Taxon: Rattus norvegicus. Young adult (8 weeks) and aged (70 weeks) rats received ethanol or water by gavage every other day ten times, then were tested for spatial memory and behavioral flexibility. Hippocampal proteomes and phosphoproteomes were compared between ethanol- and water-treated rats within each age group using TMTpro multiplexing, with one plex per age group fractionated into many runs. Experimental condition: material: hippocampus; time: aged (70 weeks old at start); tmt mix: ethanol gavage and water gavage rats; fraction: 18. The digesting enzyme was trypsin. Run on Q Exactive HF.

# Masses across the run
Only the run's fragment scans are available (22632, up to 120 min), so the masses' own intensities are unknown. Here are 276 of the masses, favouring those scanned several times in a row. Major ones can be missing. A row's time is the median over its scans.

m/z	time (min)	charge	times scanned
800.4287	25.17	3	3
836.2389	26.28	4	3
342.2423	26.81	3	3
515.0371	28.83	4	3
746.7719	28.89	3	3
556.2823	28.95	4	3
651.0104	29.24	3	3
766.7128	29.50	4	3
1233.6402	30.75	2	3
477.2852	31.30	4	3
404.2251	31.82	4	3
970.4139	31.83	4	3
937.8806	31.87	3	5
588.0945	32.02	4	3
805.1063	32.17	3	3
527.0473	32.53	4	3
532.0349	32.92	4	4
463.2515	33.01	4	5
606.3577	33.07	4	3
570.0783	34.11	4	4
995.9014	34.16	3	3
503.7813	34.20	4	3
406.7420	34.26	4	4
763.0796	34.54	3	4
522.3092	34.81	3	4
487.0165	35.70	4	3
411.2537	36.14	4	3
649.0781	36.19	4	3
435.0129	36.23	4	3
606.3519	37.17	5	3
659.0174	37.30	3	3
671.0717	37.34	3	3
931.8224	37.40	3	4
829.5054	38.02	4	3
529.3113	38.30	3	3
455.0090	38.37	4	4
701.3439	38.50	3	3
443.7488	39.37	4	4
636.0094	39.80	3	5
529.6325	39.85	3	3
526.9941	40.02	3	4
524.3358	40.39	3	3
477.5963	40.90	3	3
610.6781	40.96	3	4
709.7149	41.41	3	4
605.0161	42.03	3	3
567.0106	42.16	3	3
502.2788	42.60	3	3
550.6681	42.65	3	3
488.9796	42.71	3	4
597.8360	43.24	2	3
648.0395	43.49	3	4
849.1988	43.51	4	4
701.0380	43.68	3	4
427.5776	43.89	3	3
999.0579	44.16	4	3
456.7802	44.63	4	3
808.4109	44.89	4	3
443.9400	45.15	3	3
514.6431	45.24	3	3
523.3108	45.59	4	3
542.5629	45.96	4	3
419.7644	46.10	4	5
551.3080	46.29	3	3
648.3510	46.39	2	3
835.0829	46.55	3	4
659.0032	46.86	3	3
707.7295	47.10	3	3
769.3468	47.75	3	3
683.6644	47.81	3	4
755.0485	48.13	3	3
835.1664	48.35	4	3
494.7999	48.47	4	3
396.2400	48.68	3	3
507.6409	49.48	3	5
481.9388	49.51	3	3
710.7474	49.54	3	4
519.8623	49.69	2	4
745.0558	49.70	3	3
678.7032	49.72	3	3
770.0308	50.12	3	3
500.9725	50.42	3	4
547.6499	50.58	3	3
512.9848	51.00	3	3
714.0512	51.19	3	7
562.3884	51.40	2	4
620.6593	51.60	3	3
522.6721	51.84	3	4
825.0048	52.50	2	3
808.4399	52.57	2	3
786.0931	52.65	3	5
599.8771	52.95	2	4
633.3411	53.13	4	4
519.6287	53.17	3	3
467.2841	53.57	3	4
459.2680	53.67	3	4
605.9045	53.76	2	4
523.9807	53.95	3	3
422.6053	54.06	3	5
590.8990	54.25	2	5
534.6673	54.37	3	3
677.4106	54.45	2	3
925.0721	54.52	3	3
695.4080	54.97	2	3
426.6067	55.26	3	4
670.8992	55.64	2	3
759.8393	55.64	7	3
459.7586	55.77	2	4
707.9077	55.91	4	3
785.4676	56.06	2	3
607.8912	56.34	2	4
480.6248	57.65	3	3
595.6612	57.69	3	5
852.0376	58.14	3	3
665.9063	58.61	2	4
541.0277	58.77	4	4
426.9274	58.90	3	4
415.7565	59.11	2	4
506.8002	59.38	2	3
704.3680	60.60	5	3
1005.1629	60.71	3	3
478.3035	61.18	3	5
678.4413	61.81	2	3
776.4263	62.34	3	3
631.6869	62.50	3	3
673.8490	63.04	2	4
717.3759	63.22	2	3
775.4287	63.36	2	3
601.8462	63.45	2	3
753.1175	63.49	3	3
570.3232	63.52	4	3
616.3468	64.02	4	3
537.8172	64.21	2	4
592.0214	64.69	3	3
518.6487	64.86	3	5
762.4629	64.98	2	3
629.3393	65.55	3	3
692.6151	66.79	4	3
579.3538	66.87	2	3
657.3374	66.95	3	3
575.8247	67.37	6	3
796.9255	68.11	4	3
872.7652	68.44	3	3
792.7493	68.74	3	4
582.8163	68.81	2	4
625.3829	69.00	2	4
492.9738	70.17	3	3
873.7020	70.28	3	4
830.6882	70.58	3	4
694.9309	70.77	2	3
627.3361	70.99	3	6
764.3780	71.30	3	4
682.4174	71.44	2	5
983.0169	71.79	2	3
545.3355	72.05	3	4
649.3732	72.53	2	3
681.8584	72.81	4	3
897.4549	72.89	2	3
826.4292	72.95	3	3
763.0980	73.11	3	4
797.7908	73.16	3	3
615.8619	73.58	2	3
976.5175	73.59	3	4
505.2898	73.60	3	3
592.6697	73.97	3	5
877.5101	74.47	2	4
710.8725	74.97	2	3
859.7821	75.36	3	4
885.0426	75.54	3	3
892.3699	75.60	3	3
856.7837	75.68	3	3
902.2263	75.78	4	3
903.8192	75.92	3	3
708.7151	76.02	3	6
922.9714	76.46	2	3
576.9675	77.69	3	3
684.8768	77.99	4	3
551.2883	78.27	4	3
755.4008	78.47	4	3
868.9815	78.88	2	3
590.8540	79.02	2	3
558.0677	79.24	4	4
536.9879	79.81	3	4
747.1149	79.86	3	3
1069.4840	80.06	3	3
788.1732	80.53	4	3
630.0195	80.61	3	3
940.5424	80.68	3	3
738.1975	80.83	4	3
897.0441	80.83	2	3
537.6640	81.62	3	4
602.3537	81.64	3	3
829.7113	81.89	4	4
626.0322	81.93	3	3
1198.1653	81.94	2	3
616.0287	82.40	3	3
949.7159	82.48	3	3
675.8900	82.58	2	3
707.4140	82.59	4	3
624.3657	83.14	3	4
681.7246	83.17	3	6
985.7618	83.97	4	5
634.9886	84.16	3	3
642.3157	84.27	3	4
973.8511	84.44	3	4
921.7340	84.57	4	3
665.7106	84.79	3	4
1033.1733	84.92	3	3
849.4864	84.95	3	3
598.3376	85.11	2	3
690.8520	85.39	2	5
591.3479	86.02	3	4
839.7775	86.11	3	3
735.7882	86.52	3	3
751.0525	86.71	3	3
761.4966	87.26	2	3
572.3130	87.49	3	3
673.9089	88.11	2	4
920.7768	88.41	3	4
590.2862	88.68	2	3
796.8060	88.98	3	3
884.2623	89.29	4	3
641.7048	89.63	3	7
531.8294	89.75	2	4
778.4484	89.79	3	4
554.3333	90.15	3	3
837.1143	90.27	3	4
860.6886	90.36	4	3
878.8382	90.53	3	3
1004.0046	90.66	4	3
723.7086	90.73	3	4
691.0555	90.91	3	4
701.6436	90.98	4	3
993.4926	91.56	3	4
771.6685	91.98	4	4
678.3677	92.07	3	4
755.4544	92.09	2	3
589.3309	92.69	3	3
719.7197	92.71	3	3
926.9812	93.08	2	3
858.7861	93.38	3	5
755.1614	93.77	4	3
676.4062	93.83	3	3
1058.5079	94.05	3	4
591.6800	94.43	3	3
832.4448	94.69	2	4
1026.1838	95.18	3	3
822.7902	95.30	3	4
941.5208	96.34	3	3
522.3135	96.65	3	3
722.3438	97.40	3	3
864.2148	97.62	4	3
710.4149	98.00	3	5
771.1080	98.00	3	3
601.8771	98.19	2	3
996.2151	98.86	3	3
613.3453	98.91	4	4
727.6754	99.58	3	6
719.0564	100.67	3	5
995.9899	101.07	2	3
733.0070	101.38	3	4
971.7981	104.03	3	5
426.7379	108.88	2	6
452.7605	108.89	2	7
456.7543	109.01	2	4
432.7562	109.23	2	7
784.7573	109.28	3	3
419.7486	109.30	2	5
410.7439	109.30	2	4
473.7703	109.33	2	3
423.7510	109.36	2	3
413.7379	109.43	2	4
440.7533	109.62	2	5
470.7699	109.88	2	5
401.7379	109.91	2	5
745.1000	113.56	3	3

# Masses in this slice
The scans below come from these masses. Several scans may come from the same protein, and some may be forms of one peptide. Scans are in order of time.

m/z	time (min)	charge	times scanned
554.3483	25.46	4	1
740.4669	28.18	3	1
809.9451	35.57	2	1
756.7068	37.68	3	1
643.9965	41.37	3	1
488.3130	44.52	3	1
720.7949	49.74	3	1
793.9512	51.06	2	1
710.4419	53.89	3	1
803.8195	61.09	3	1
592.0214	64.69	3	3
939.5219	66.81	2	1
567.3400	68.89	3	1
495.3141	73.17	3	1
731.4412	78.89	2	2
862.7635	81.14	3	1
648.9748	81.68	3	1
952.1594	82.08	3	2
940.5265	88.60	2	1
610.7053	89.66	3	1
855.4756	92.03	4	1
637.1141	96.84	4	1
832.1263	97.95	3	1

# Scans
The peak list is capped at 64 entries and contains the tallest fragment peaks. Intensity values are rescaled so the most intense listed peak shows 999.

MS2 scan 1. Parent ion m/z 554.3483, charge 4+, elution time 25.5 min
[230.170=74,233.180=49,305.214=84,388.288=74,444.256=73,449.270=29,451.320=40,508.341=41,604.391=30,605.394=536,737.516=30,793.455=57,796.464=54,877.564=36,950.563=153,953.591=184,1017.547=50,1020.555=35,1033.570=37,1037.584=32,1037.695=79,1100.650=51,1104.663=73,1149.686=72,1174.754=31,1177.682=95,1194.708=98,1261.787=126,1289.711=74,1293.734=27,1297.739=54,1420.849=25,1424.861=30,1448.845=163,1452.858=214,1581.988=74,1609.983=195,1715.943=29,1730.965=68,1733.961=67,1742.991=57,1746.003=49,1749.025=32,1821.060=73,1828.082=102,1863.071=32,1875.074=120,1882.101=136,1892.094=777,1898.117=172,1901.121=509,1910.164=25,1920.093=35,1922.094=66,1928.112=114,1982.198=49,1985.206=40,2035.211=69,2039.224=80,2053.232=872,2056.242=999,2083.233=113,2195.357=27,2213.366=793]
Match: [+304.2071]-K[+304.2071]TDSHK[+304.2071]PGK[+304.2071] - 0.99
Protein: Histone H2A (H2ac21, A6K356)
Peak labels:
451.320	y1
508.341	y2
605.394	y3
1037.695	y4
1174.754	y5
1261.787	y6
737.516	b1
953.591	b3
1177.682	b5
1609.983	b6
1149.686	a5
1581.988	a6
305.214	cleaved tag

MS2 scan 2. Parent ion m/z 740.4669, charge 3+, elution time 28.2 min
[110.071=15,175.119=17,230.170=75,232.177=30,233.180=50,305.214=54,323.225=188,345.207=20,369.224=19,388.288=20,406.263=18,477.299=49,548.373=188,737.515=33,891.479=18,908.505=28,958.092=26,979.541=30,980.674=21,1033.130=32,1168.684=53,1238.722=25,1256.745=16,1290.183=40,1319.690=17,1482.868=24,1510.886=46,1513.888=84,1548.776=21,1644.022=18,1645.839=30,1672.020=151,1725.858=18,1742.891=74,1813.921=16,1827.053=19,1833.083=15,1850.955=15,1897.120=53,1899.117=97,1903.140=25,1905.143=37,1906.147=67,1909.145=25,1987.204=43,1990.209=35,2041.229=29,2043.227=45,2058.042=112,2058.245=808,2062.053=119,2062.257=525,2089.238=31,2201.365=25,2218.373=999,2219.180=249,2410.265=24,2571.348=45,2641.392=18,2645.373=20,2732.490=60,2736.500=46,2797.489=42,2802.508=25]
Match: [+304.2071]-K[+304.2071]ASSGEAK[+304.2071]PK[+304.2071] - 0.90
Protein: H1.3 linker histone, cluster member (H4f3, M0R7B4)
Peak labels:
548.373	y2
980.674	y3
1482.868	y9
737.515	b1
1168.684	b6
1672.020	b8
1644.022	a8
305.214	cleaved tag

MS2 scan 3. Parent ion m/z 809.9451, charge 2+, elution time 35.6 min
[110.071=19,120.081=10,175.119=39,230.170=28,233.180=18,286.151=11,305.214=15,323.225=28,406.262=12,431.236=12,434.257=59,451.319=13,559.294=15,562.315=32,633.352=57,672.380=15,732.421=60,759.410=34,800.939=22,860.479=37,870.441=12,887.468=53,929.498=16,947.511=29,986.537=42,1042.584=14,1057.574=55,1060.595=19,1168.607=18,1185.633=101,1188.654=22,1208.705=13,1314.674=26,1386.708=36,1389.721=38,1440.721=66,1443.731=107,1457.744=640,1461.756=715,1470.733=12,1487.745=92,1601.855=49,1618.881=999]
Match: [+304.2071]-EQAVQSLQQQR - 0.99
Protein: Early endosome antigen 1 (Eea1, A0A8I6AIN6)
Peak labels:
175.119	y1
431.236	y3
559.294	y4
672.380	y5
759.410	y6
887.468	y7
986.537	y8
1057.574	y9
1185.633	y10
434.257	b1
562.315	b2
633.352	b3
732.421	b4
860.479	b5
947.511	b6
1060.595	b7
1188.654	b8
286.151	y2-NH3
870.441	y7-NH3
1168.607	y10-NH3
929.498	b6-H2O
1042.584	b7-H2O
406.262	a1
800.939	p-H2O^2
1618.881	p
305.214	cleaved tag

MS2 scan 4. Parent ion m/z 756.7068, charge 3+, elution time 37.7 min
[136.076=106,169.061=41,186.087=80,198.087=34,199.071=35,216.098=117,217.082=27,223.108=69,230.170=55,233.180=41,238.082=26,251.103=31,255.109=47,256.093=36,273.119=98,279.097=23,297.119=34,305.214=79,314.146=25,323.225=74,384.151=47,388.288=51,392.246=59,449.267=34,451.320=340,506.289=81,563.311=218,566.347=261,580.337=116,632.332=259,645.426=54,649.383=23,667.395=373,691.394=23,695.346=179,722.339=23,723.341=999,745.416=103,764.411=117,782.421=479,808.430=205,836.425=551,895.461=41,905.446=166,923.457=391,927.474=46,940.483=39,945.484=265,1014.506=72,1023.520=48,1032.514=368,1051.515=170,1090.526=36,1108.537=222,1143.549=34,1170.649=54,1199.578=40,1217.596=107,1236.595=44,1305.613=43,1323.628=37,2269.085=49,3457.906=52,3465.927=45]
Match: [+304.2071]-SGGGC[+57.0215]ISQGQSYDTDK[+304.2071] - 0.99
Protein: protein-ribulosamine 3-kinase (Fn3krp, F7F739)
Peak labels:
451.320	y1
566.347	y2
667.395	y3
782.421	y4
945.484	y5
1032.514	y6
1217.596	y8
392.246	b1
449.267	b2
506.289	b3
563.311	b4
723.341	b5
836.425	b6
923.457	b7
1051.515	b8
1108.537	b9
1236.595	b10
1323.628	b11
649.383	y3-H2O
764.411	y4-H2O
927.474	y5-H2O
1014.506	y6-H2O
1143.549	y7-NH3
1199.578	y8-H2O
905.446	b7-H2O
1090.526	b9-H2O
1305.613	b11-H2O
695.346	a5
808.430	a6
895.461	a7
1023.520	a8
186.087	QG internal
198.087	SQ-H2O internal
199.071	DT-H2O internal
216.098	SQ internal
217.082	DT internal
223.108	SY-CO internal
251.103	SY internal
255.109	SQG-H2O internal
273.119	SQG internal
279.097	YD internal
314.146	QGQ internal
136.076	immonium Y
305.214	cleaved tag

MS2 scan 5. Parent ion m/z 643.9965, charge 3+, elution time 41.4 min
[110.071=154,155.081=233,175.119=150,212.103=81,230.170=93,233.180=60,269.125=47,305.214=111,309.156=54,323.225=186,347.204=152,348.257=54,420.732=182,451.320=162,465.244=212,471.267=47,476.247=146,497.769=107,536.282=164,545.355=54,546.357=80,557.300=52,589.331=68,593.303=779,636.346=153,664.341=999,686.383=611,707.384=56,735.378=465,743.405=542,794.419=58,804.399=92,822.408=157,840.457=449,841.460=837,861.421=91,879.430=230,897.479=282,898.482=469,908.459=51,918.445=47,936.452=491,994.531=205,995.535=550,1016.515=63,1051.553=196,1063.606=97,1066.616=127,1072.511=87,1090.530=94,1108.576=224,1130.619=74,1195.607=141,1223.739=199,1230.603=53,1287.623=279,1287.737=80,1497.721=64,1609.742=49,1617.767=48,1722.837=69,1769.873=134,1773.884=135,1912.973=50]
Match: [+304.2071]-C[+57.0215]AGAASGGPGPGPLEATR - 0.99
Protein: Similar to RalBP1 associated Eps domain containing protein 2 (RalBP1-interacting protein 2) (Predicted) (Reps2, A6K2P2)
Peak labels:
175.119	y1
347.204	y3
476.247	y4
589.331	y5
686.383	y6
743.405	y7
840.457	y8
420.732	y8^2
897.479	y9
994.531	y10
497.769	y10^2
1051.553	y11
1108.576	y12
1195.607	y13
465.244	b1
536.282	b2
593.303	b3
664.341	b4
735.378	b5
822.408	b6
879.430	b7
936.452	b8
1090.530	b10
804.399	b6-H2O
861.421	b7-H2O
918.445	b8-H2O
1072.511	b10-H2O
636.346	a4
707.384	a5
794.419	a6
908.459	a8
155.081	GP internal
212.103	GGP internal
269.125	GGPG internal
309.156	GPGP internal
305.214	cleaved tag

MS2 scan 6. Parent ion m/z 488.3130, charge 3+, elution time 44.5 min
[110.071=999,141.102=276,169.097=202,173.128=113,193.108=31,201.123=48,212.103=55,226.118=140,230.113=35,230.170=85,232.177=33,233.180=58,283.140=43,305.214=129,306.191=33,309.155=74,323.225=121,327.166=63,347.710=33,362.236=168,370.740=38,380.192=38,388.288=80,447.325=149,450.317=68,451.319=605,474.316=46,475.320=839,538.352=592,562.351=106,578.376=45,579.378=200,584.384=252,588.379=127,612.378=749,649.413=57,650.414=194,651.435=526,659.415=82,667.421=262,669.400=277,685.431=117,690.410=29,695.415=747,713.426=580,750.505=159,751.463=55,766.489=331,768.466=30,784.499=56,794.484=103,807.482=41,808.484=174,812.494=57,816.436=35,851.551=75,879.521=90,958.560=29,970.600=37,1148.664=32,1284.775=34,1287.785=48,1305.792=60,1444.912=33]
Match: [+304.2071]-GLHTVLSK[+304.2071] - 0.99
Protein: Mid1-interacting protein 1 (Mid1ip1, Q6P7D5)
Peak labels:
451.319	y1
538.352	y2
651.435	y3
750.505	y4
851.551	y5
362.236	b1
475.320	b2
612.378	b3
713.426	b4
812.494	b5
970.600	y6-H2O
695.415	b4-H2O
794.484	b5-H2O
447.325	a2
584.384	a3
685.431	a4
784.499	a5
173.128	TV-CO internal
201.123	TV internal
110.071	immonium H
305.214	cleaved tag

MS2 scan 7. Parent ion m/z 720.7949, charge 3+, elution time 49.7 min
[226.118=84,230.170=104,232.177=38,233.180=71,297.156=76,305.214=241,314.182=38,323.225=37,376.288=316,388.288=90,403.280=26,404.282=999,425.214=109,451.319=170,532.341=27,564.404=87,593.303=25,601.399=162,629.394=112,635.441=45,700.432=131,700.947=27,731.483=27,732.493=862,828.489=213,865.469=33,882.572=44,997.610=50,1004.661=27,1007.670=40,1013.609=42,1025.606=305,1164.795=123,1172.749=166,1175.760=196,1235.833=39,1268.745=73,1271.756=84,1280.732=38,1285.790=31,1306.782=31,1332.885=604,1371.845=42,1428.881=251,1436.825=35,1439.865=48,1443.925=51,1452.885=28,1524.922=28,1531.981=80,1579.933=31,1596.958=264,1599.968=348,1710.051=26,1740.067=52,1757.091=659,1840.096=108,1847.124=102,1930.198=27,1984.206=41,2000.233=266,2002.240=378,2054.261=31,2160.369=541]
Match: [+304.2071]-VPQAQPAK[+304.2071]PALK[+304.2071] - 0.99
Protein: Double-stranded RNA-binding protein Staufen homolog 1 (Stau1, Q66HP4)
Peak labels:
451.319	y1
564.404	y2
635.441	y3
732.493	y4
1164.795	y5
1235.833	y6
1332.885	y7
1531.981	y9
1757.091	y11
404.282	b1
629.394	b3
700.432	b4
828.489	b5
1428.881	b8
1596.958	b10
1710.051	b11
1443.925	y8-NH3
1740.067	y11-NH3
1579.933	b10-NH3
376.288	a1
601.399	a3
2160.369	p
226.118	PQ internal
297.156	PQA internal
425.214	PQAQ internal
593.303	PQAQPA internal
882.572	PAK[+304.2071]PAL internal
305.214	cleaved tag

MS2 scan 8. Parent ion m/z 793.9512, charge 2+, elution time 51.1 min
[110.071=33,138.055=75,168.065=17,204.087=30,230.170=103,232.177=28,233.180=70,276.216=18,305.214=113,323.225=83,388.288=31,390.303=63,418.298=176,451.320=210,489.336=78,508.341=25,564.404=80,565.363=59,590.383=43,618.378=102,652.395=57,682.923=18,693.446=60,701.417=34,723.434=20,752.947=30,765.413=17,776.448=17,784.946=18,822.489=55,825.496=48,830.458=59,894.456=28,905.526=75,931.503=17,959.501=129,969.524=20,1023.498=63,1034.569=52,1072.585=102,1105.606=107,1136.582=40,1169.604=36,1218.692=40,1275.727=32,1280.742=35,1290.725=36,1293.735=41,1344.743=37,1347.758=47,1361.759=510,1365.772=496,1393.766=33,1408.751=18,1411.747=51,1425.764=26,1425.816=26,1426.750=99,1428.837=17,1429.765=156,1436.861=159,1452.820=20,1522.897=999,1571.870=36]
Match: [+304.2071]-LAEM[+15.9949]EEIK[+304.2071] - 0.99
Protein: Early endosome antigen 1 (Eea1, A0A8I6AIN6)
Peak labels:
451.320	y1
564.404	y2
693.446	y3
822.489	y4
969.524	y5
1169.604	y7
418.298	b1
489.336	b2
618.378	b3
765.413	b4
894.456	b5
1023.498	b6
1136.582	b7
905.526	y5-CH4SO
1034.569	y6-CH4SO
1105.606	y7-CH4SO
701.417	b4-CH4SO
830.458	b5-CH4SO
959.501	b6-CH4SO
1072.585	b7-CH4SO
390.303	a1
590.383	a3
784.946	p-H2O^2
305.214	cleaved tag

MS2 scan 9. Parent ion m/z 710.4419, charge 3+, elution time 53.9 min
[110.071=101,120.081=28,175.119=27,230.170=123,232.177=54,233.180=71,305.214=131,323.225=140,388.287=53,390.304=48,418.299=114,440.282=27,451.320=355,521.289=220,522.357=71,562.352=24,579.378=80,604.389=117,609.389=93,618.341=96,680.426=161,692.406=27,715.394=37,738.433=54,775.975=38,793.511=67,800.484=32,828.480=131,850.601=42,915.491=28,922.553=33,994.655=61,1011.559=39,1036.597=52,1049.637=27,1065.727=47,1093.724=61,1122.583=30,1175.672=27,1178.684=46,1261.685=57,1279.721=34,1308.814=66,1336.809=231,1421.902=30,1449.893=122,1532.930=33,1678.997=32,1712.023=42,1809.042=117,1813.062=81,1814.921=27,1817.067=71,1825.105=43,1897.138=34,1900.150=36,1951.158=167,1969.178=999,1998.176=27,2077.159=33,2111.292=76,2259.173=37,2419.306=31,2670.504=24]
Match: [+304.2071]-LK[+304.2071]GSVNELTQK[+304.2071] - 0.99
Protein: Early endosome antigen 1 (Eea1, A0A8I6AIN6)
Peak labels:
451.320	y1
579.378	y2
680.426	y3
793.511	y4
922.553	y5
1036.597	y6
1279.721	y9
1712.023	y10
418.299	b1
850.601	b2
994.655	b4
1093.724	b5
604.389	b6^2
1336.809	b7
1449.893	b8
775.975	b9^2
1678.997	b10
562.352	y2-NH3
1532.930	b9-H2O
390.304	a1
1065.727	a5
1308.814	a7
1421.902	a8
305.214	cleaved tag

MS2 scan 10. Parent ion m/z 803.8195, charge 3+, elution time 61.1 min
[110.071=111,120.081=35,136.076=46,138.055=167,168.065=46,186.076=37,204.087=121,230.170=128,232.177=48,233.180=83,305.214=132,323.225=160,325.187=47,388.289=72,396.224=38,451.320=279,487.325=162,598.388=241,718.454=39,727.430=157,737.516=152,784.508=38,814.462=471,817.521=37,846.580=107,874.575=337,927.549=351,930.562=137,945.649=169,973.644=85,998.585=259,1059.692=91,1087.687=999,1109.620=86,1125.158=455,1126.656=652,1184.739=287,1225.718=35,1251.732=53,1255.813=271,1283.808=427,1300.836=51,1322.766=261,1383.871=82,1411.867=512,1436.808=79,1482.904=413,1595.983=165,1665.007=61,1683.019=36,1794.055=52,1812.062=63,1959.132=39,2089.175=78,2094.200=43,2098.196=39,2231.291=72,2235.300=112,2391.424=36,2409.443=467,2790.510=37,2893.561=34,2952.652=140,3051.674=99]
Match: [+304.2071]-K[+304.2071]HVNPVQALSEFK[+304.2071] - 0.99
Protein: Catenin alpha-1 (Ctnna1, Q5U302)
Peak labels:
451.320	y1
598.388	y2
727.430	y3
814.462	y4
927.549	y5
998.585	y6
1225.718	y8
1322.766	y9
1436.808	y10
737.516	b1
874.575	b2
973.644	b3
487.325	b3^2
1087.687	b4
1184.739	b5
1283.808	b6
1411.867	b7
1482.904	b8
1595.983	b9
1683.019	b10
1812.062	b11
1959.132	b12
1109.620	y7-NH3
1665.007	b10-H2O
1794.055	b11-H2O
846.580	a2
945.649	a3
1059.692	a4
1255.813	a6
1383.871	a7
2409.443	p
325.187	PVQ internal
396.224	PVQA internal
110.071	immonium H
120.081	immonium F
305.214	cleaved tag

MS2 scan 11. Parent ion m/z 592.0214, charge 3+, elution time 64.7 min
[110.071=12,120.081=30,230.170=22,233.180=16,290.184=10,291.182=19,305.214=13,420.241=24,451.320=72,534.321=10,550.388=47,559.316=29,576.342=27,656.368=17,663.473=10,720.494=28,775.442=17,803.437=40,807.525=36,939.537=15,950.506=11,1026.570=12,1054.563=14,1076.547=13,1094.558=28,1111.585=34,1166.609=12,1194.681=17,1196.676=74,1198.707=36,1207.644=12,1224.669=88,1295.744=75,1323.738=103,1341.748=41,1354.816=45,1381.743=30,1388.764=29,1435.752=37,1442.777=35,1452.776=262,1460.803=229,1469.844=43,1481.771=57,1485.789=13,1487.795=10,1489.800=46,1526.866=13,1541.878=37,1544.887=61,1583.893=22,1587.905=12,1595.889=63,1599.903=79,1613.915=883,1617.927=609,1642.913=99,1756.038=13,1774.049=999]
Match: [+304.2071]-DRPFFSGLVK[+304.2071] - 0.99
Protein: Nucleoside diphosphate kinase A (Nme1, Q05982)
Peak labels:
451.320	y1
550.388	y2
663.473	y3
720.494	y4
807.525	y5
1198.707	y8
1354.816	y9
420.241	b1
576.342	b2
1054.563	b6
1111.585	b7
1224.669	b8
1323.738	b9
559.316	b2-NH3
656.368	b3-NH3
803.437	b4-NH3
950.506	b5-NH3
1094.558	b7-NH3
1207.644	b8-NH3
1026.570	a6
1196.676	a8
1295.744	a9
1774.049	p
120.081	immonium F
305.214	cleaved tag

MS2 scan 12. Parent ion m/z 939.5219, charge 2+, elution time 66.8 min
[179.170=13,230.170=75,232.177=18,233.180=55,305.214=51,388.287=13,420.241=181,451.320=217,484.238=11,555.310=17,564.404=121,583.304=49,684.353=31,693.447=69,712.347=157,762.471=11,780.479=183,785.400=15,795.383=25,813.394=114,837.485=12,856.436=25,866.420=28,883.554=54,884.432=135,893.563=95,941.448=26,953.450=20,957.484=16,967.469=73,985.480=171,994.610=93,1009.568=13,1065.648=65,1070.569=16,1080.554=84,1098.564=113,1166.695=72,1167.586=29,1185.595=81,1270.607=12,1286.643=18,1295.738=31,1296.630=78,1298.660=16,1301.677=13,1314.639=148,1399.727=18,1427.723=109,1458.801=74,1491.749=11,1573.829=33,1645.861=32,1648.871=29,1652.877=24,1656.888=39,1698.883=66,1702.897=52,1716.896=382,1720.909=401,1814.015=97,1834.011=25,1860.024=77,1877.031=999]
Match: [+304.2071]-DYETATLSEIK[+304.2071] - 0.99
Protein: Alpha-actinin-1 (Actn1, Q9Z1P2)
Peak labels:
451.320	y1
564.404	y2
693.447	y3
780.479	y4
893.563	y5
994.610	y6
1065.648	y7
1166.695	y8
1295.738	y9
1458.801	y10
420.241	b1
583.304	b2
712.347	b3
813.394	b4
884.432	b5
985.480	b6
1098.564	b7
1185.595	b8
1314.639	b9
1427.723	b10
762.471	y4-H2O
795.383	b4-H2O
866.420	b5-H2O
967.469	b6-H2O
1080.554	b7-H2O
1167.586	b8-H2O
1296.630	b9-H2O
555.310	a2
684.353	a3
785.400	a4
856.436	a5
957.484	a6
1070.569	a7
1286.643	a9
1399.727	a10
305.214	cleaved tag

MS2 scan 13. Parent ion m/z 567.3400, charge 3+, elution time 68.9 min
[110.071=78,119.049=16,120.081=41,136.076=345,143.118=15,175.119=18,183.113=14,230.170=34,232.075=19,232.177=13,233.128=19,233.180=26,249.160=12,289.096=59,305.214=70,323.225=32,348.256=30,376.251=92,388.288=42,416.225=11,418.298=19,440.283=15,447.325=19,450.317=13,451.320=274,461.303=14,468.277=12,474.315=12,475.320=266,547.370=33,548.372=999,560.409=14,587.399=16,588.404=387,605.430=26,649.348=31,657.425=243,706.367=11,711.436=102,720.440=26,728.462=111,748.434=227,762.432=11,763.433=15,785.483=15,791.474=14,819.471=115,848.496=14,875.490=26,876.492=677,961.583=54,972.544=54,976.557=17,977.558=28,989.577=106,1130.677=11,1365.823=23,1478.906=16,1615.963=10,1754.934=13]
Match: [+304.2071]-AVIC[+57.0215]AGLYPK[+304.2071] - 0.99
Protein: ATP-dependent DNA/RNA helicase DHX36 (Dhx36, D4A2Z8)
Peak labels:
451.320	y1
548.372	y2
711.436	y3
376.251	b1
475.320	b2
588.404	b3
748.434	b4
819.471	b5
876.492	b6
989.577	b7
468.277	y6-NH3^2
348.256	a1
447.325	a2
560.409	a3
720.440	a4
791.474	a5
848.496	a6
961.583	a7
232.075	C[+57.0215]A internal
289.096	C[+57.0215]AG internal
136.076	immonium Y
305.214	cleaved tag
Apparently also in the isolation window: [+304.2071]-TK[+304.2071]IEGLDIHFIHVK[+304.2071]PPQLPSGR (6+, m/z 566.68): y1 175.119, y4 416.225, b7 1365.823, b8 1478.906, b9 1615.963

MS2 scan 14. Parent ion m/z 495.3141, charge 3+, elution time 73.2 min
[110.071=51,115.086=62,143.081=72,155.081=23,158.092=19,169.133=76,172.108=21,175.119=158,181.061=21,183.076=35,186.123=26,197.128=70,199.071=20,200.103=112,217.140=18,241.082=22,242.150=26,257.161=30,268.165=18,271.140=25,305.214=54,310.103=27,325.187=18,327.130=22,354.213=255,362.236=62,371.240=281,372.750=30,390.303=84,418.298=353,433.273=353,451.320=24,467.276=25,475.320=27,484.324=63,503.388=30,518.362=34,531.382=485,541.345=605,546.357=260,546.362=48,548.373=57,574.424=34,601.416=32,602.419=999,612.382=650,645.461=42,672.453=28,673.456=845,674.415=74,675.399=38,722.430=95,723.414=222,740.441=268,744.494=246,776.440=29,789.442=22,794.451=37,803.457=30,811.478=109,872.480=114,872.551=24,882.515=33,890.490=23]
Match: [+304.2071]-LIAAAQAGLPVR - 0.99
Protein: Similar to RalBP1 associated Eps domain containing protein 2 (RalBP1-interacting protein 2) (Predicted) (Reps2, A6K2P2)
Peak labels:
175.119	y1
371.240	y3
186.123	y3^2
484.324	y4
541.345	y5
612.382	y6
740.441	y7
811.478	y8
882.515	y9
418.298	b1
531.382	b2
602.419	b3
673.456	b4
744.494	b5
872.551	b6
158.092	y1-NH3
257.161	y2-NH3
354.213	y3-NH3
723.414	y7-NH3
794.451	y8-NH3
390.303	a1
503.388	a2
574.424	a3
645.461	a4
115.086	AA-CO internal
143.081	AA internal
169.133	PV-CO internal
172.108	AQ-CO internal
197.128	PV internal
200.103	AQ internal
242.150	AGL internal
268.165	GLP internal
271.140	AAQ internal
305.214	cleaved tag

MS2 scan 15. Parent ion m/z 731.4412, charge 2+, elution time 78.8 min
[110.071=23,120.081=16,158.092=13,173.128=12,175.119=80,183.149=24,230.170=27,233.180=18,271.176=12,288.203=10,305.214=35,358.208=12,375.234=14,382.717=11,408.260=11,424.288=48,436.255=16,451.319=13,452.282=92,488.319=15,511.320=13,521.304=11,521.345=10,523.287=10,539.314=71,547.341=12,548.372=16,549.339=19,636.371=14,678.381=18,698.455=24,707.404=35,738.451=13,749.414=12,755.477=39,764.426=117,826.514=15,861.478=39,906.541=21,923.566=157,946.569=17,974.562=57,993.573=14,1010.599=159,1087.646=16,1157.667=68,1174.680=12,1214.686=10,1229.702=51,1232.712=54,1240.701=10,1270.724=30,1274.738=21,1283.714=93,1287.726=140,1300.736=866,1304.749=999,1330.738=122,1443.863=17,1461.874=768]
Match: [+304.2071]-FSPAGPILSIR - 0.99
Protein: Polyadenylate-binding protein 1 (Pabpc1, Q9EPH8)
Peak labels:
175.119	y1
288.203	y2
375.234	y3
488.319	y4
698.455	y6
755.477	y7
826.514	y8
923.566	y9
1010.599	y10
452.282	b1
539.314	b2
636.371	b3
707.404	b4
764.426	b5
861.478	b6
974.562	b7
1087.646	b8
1174.680	b9
158.092	y1-NH3
271.176	y2-NH3
358.208	y3-NH3
738.451	y7-NH3
906.541	y9-NH3
993.573	y10-NH3
521.304	b2-H2O
424.288	a1
511.320	a2
946.569	a7
1461.874	p
436.255	PAGPI internal
549.339	PAGPIL internal
120.081	immonium F
305.214	cleaved tag

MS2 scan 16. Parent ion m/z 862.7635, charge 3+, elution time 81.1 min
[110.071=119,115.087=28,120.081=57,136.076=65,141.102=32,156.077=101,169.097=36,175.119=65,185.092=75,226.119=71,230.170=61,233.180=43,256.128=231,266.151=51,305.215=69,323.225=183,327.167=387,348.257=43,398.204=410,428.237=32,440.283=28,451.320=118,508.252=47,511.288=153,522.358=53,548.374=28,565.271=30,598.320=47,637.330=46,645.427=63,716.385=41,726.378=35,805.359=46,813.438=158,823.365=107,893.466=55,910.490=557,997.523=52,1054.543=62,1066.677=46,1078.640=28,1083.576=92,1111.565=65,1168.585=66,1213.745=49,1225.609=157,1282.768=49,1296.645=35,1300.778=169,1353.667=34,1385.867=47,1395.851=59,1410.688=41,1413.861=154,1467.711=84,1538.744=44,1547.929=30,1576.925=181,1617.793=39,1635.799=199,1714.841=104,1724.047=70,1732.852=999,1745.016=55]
Match: [+42.0106]-AAAAALSGAGAPPAGGGAGGGGSPPGGWAVAR - 0.99
Protein: protein-ribulosamine 3-kinase (Fn3krp, F7F739)
Peak labels:
175.119	y1
716.385	y7
813.438	y8
910.490	y9
997.523	y10
1054.543	y11
1111.565	y12
1168.585	y13
1225.609	y14
1296.645	y15
1353.667	y16
1410.688	y17
1467.711	y18
1538.744	y19
1635.799	y20
1732.852	y21
185.092	b2
256.128	b3
327.167	b4
398.204	b5
511.288	b6
598.320	b7
726.378	b9
893.466	y9-NH3
1617.793	y20-H2O
1714.841	y21-H2O
637.330	b8-H2O
141.102	AP-CO internal
169.097	AP internal
226.119	GAP internal
266.151	APP internal

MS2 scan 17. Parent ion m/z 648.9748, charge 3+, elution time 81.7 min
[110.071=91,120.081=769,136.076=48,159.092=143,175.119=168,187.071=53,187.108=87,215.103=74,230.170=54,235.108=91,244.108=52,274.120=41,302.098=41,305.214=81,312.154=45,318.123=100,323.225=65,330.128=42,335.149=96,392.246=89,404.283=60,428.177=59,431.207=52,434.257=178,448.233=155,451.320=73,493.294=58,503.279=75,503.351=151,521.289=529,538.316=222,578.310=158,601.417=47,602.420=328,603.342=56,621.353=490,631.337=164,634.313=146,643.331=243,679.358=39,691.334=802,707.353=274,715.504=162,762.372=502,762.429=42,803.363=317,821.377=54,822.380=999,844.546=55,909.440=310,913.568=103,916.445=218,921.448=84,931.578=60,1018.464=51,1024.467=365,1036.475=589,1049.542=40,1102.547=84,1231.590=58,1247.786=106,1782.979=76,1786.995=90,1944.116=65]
Match: [+304.2071]-SEGEDVDFAGWLC[+57.0215]R - 0.99
Protein: Dual specificity mitogen-activated protein kinase kinase 2 (Map2k2, P36506)
Peak labels:
175.119	y1
335.149	y2
448.233	y3
634.313	y4
691.334	y5
762.372	y6
909.440	y7
1024.467	y8
392.246	b1
521.289	b2
578.310	b3
707.353	b4
822.380	b5
921.448	b6
1036.475	b7
318.123	y2-NH3
431.207	y3-NH3
503.279	b2-H2O
1018.464	b7-H2O
493.294	a2
679.358	a4
187.071	EG internal
187.108	DV-CO internal
215.103	DV internal
244.108	GW internal
274.120	LC[+57.0215] internal
302.098	GED internal
330.128	DVD internal
120.081	immonium F
159.092	immonium W
305.214	cleaved tag
Apparently also in the isolation window: [+304.2071]-VVVIESVLC[+57.0215]PSHFR (3+, m/z 649.37): b2 503.351, b3 602.420, y5 643.331, b4 715.504, y6 803.363, b5 844.546, y7 916.445, b6 931.578, y9 1102.547, y10 1231.590

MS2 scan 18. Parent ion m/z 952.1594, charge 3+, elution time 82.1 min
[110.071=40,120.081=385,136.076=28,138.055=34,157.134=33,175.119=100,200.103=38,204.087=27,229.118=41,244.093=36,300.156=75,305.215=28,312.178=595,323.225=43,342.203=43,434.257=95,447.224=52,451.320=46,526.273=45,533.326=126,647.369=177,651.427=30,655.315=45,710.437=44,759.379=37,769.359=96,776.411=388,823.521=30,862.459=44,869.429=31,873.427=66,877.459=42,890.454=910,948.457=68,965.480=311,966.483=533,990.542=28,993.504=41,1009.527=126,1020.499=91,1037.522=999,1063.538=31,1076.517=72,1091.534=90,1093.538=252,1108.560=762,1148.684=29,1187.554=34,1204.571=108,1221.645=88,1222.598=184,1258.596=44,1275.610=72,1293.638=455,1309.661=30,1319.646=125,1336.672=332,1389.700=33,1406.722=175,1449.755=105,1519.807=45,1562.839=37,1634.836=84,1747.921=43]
Match: [+304.2071]-EVNENFAIDLIAQQPVNEVDHR - 0.99
Protein: NADH dehydrogenase [ubiquinone] iron-sulfur protein 6, mitochondrial (Ndufs6, D3ZCZ9)
Peak labels:
175.119	y1
312.178	y2
526.273	y4
655.315	y5
769.359	y6
965.480	y8
1093.538	y9
434.257	b1
533.326	b2
647.369	b3
776.411	b4
890.454	b5
1037.522	b6
1108.560	b7
1221.645	b8
1336.672	b9
1449.755	b10
1562.839	b11
948.457	y8-NH3
1076.517	y9-NH3
1204.571	y10-NH3
1275.610	y11-NH3
759.379	b4-NH3
873.427	b5-NH3
1020.499	b6-NH3
1091.534	b7-NH3
1319.646	b9-NH3
862.459	a5
1009.527	a6
200.103	AQ internal
229.118	ID internal
244.093	NE internal
300.156	AID internal
342.203	IDL internal
447.224	FAID internal
110.071	immonium H
120.081	immonium F
305.215	cleaved tag

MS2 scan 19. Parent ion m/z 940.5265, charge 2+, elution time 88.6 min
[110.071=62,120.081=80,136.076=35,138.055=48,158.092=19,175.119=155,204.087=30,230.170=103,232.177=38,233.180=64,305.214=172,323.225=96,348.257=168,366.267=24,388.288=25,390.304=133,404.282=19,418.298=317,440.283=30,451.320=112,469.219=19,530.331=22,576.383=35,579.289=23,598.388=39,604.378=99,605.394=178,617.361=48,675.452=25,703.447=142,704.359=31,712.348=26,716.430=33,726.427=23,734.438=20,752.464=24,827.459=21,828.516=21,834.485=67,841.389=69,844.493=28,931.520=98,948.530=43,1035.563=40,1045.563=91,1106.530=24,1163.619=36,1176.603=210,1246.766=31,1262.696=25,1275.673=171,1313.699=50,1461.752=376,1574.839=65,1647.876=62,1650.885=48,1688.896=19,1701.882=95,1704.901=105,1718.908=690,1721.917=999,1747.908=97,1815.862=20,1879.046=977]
Match: [+304.2071]-LWVMNSQVSLIER with an M+1 precursor - 0.99
Protein: Leucine-rich repeat-containing protein 4 (Lrrc4, Q45R42)
Peak labels:
175.119	y1
530.331	y4
617.361	y5
716.430	y6
844.493	y7
931.520	y8
1045.563	y9
1176.603	y10
1275.673	y11
1461.752	y12
418.298	b1
604.378	b2
703.447	b3
834.485	b4
948.530	b5
1035.563	b6
1163.619	b7
1262.696	b8
158.092	y1-NH3
827.459	y7-NH3
390.304	a1
576.383	a2
675.452	a3
1879.046	p
305.214	cleaved tag

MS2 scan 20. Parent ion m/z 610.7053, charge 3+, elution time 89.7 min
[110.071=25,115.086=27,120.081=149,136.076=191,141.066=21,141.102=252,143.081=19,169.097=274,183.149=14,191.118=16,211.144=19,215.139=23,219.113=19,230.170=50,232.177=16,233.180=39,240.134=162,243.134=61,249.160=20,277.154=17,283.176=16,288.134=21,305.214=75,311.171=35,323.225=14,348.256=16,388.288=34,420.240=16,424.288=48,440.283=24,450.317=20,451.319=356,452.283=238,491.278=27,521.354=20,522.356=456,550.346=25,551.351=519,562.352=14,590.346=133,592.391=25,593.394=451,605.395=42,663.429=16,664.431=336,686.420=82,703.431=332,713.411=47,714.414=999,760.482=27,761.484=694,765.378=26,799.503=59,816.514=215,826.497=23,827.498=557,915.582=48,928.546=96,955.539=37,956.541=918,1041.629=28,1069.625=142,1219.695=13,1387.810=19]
Match: [+304.2071]-FVYLELPAAAK[+304.2071] - 0.99
Protein: Reelin (Reln, P58751)
Peak labels:
451.319	y1
522.356	y2
593.394	y3
664.431	y4
761.484	y5
452.283	b1
551.351	b2
714.414	b3
827.498	b4
956.541	b5
1069.625	b6
1219.695	b8-H2O
424.288	a1
686.420	a3
799.503	a4
928.546	a5
1041.629	a6
115.086	AA-CO internal
141.102	PA-CO internal
143.081	AA internal
169.097	PA internal
183.149	LP-CO internal
211.144	LP internal
215.139	LE-CO internal
240.134	PAA internal
243.134	LE internal
249.160	YL-CO internal
277.154	YL internal
311.171	PAAA internal
120.081	immonium F
136.076	immonium Y
305.214	cleaved tag

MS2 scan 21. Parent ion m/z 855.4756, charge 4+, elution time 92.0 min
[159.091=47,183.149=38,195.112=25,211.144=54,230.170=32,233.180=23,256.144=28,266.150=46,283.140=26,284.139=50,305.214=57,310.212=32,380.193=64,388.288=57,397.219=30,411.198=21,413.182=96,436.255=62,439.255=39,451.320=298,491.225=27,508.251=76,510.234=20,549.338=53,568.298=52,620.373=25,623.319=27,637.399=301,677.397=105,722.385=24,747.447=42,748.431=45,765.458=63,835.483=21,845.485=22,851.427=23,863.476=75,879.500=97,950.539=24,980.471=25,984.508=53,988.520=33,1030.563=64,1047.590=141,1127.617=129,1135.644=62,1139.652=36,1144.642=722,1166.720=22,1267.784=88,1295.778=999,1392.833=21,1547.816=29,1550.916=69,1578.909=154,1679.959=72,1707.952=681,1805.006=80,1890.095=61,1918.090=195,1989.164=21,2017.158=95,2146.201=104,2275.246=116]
Match: [+304.2071]-MLQWK[+304.2071]PWEPLVEEPPANQWK[+304.2071] - 0.99
Protein: NADH dehydrogenase [ubiquinone] 1 alpha subcomplex subunit 5 (Ndufa5, Q63362)
Peak labels:
451.320	y1
637.399	y2
765.458	y3
879.500	y4
950.539	y5
1047.590	y6
1144.642	y7
436.255	b1
549.338	b2
677.397	b3
863.476	b4
1295.778	b5
1392.833	b6
1578.909	b7
1707.952	b8
1805.006	b9
1918.090	b10
2017.158	b11
2146.201	b12
2275.246	b13
620.373	y2-NH3
747.447	y3-H2O
748.431	y3-NH3
1030.563	y6-NH3
1127.617	y7-NH3
835.483	a4
1267.784	a5
1550.916	a7
1679.959	a8
1890.095	a10
1989.164	a11
183.149	PL-CO internal
195.112	PP internal
211.144	PL internal
256.144	PW-CO internal
266.150	PPA internal
283.140	PAN internal
284.139	PW internal
310.212	PLV internal
380.193	PPAN internal
411.198	PANQ internal
413.182	PWE internal
439.255	EPLV internal
508.251	PPANQ internal
510.234	PWEP internal
568.298	PLVEE internal
623.319	PWEPL internal
722.385	PWEPLV internal
845.485	K[+304.2071]PWE internal
159.091	immonium W
305.214	cleaved tag

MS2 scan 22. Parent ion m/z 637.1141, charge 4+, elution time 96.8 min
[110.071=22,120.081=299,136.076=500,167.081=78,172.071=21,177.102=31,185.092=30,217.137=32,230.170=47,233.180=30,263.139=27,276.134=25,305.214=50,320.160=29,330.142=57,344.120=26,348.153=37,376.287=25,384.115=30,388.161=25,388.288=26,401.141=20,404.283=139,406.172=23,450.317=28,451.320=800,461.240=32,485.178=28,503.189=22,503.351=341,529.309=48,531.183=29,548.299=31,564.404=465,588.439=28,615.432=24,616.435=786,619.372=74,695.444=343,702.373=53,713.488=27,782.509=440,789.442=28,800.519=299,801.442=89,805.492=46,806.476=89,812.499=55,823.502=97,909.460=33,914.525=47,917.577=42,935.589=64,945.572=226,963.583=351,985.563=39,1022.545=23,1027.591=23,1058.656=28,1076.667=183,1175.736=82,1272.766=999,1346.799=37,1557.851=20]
Match: [+304.2071]-VVLPSYLVNGGDGFQMIK[+304.2071] - 0.99
Protein: 5'-nucleotidase (Nt5e, P21588)
Peak labels:
451.320	y1
564.404	y2
695.444	y3
823.502	y4
1027.591	y6
404.283	b1
503.351	b2
616.435	b3
713.488	b4
800.519	b5
963.583	b6
1076.667	b7
1175.736	b8
1346.799	b10
805.492	y4-H2O
806.476	y4-NH3
782.509	b5-H2O
945.572	b6-H2O
1058.656	b7-H2O
1557.851	b13-H2O
376.287	a1
588.439	a3
935.589	a6
167.081	PS-H2O internal
172.071	NG internal
185.092	PS internal
276.134	FQ internal
330.142	PSY-H2O internal
344.120	NGGD internal
348.153	PSY internal
461.240	LPSY internal
120.081	immonium F
136.076	immonium Y
305.214	cleaved tag

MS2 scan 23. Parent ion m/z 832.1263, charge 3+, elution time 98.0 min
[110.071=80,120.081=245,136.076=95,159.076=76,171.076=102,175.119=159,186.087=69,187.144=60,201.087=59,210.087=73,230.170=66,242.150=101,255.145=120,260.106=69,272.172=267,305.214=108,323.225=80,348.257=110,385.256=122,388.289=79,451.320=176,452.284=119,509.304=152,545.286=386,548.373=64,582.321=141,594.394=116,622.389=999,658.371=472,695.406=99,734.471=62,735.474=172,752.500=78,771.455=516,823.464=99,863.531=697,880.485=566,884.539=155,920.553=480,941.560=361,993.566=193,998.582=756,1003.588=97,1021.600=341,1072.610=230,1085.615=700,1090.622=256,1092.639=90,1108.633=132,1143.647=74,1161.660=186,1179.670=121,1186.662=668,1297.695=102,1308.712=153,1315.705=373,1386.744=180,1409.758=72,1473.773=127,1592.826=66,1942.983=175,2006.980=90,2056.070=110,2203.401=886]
Match: [+304.2071]-FGLLQGTSAETSGGLLIC[+57.0215]LPR - 0.99
Protein: Selenide, water dikinase 2 (rCG_40148, A0A8I6AUE8)
Peak labels:
175.119	y1
272.172	y2
385.256	y3
545.286	y4
658.371	y5
771.455	y6
884.539	y7
941.560	y8
998.582	y9
1085.615	y10
1186.662	y11
1315.705	y12
1386.744	y13
1473.773	y14
452.284	b1
509.304	b2
622.389	b3
735.474	b4
863.531	b5
920.553	b6
1021.600	b7
1108.633	b8
1179.670	b9
1308.712	b10
1409.758	b11
255.145	y2-NH3
1297.695	y12-H2O
1003.588	b7-H2O
1090.622	b8-H2O
1161.660	b9-H2O
1592.826	b14-H2O
594.394	a3
159.076	GT internal
186.087	QG internal
201.087	AE internal
242.150	LQ internal
120.081	immonium F
305.214	cleaved tag

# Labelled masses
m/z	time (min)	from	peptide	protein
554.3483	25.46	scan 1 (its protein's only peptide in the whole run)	[+304.2071]-K[+304.2071]TDSHK[+304.2071]PGK[+304.2071]	H2ac21 (rests on one peptide)
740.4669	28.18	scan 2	[+304.2071]-K[+304.2071]ASSGEAK[+304.2071]PK[+304.2071]	H4f3
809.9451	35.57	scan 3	[+304.2071]-EQAVQSLQQQR	Eea1
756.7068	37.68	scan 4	[+304.2071]-SGGGC[+57.0215]ISQGQSYDTDK[+304.2071]	Fn3krp
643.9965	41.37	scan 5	[+304.2071]-C[+57.0215]AGAASGGPGPGPLEATR	Reps2
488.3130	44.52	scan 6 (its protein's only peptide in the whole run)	[+304.2071]-GLHTVLSK[+304.2071]	Mid1ip1 (rests on one peptide)
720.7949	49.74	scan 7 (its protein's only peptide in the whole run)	[+304.2071]-VPQAQPAK[+304.2071]PALK[+304.2071]	Stau1 (rests on one peptide)
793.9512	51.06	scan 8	[+304.2071]-LAEM[+15.9949]EEIK[+304.2071]	Eea1
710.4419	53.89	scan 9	[+304.2071]-LK[+304.2071]GSVNELTQK[+304.2071]	Eea1
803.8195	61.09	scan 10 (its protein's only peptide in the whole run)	[+304.2071]-K[+304.2071]HVNPVQALSEFK[+304.2071]	Ctnna1 (rests on one peptide)
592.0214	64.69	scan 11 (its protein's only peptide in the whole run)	[+304.2071]-DRPFFSGLVK[+304.2071]	Nme1 (rests on one peptide)
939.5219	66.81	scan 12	[+304.2071]-DYETATLSEIK[+304.2071]	Actn1
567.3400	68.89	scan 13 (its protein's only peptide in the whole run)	[+304.2071]-AVIC[+57.0215]AGLYPK[+304.2071]	Dhx36 (rests on one peptide)
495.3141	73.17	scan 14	[+304.2071]-LIAAAQAGLPVR	Reps2
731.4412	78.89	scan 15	[+304.2071]-FSPAGPILSIR	Pabpc1
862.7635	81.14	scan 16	[+42.0106]-AAAAALSGAGAPPAGGGAGGGGSPPGGWAVAR	Fn3krp
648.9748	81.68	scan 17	[+304.2071]-SEGEDVDFAGWLC[+57.0215]R	Map2k2
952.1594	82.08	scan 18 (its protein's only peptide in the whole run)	[+304.2071]-EVNENFAIDLIAQQPVNEVDHR	Ndufs6 (rests on one peptide)
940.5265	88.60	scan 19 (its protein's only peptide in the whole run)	[+304.2071]-LWVMNSQVSLIER with an M+1 precursor	Lrrc4 (rests on one peptide)
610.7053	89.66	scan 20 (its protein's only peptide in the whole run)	[+304.2071]-FVYLELPAAAK[+304.2071]	Reln (rests on one peptide)
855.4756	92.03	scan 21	[+304.2071]-MLQWK[+304.2071]PWEPLVEEPPANQWK[+304.2071]	Ndufa5
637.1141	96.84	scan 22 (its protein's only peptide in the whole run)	[+304.2071]-VVLPSYLVNGGDGFQMIK[+304.2071]	Nt5e (rests on one peptide)
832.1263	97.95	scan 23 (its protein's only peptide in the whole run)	[+304.2071]-FGLLQGTSAETSGGLLIC[+57.0215]LPR	Selenide, water dikinase 2 (A0A8I6AUE8) (rests on one peptide)

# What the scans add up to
- Scans 3, 8 and 9: 3 peptides of Early endosome antigen 1 (Eea1, A0A8I6AIN6). These scans cover residues 440-450, 894-904 and 1273-1280 of its 1558 residues.
- Scans 4 and 16: 2 peptides of protein-ribulosamine 3-kinase (Fn3krp, F7F739). These scans cover residues 2-33 and 546-561 of its 835 residues.
- Scans 5 and 14: 2 peptides of Similar to RalBP1 associated Eps domain containing protein 2 (RalBP1-interacting protein 2) (Predicted) (Reps2, A6K2P2). These scans cover residues 32-49 and 102-113 of its 649 residues.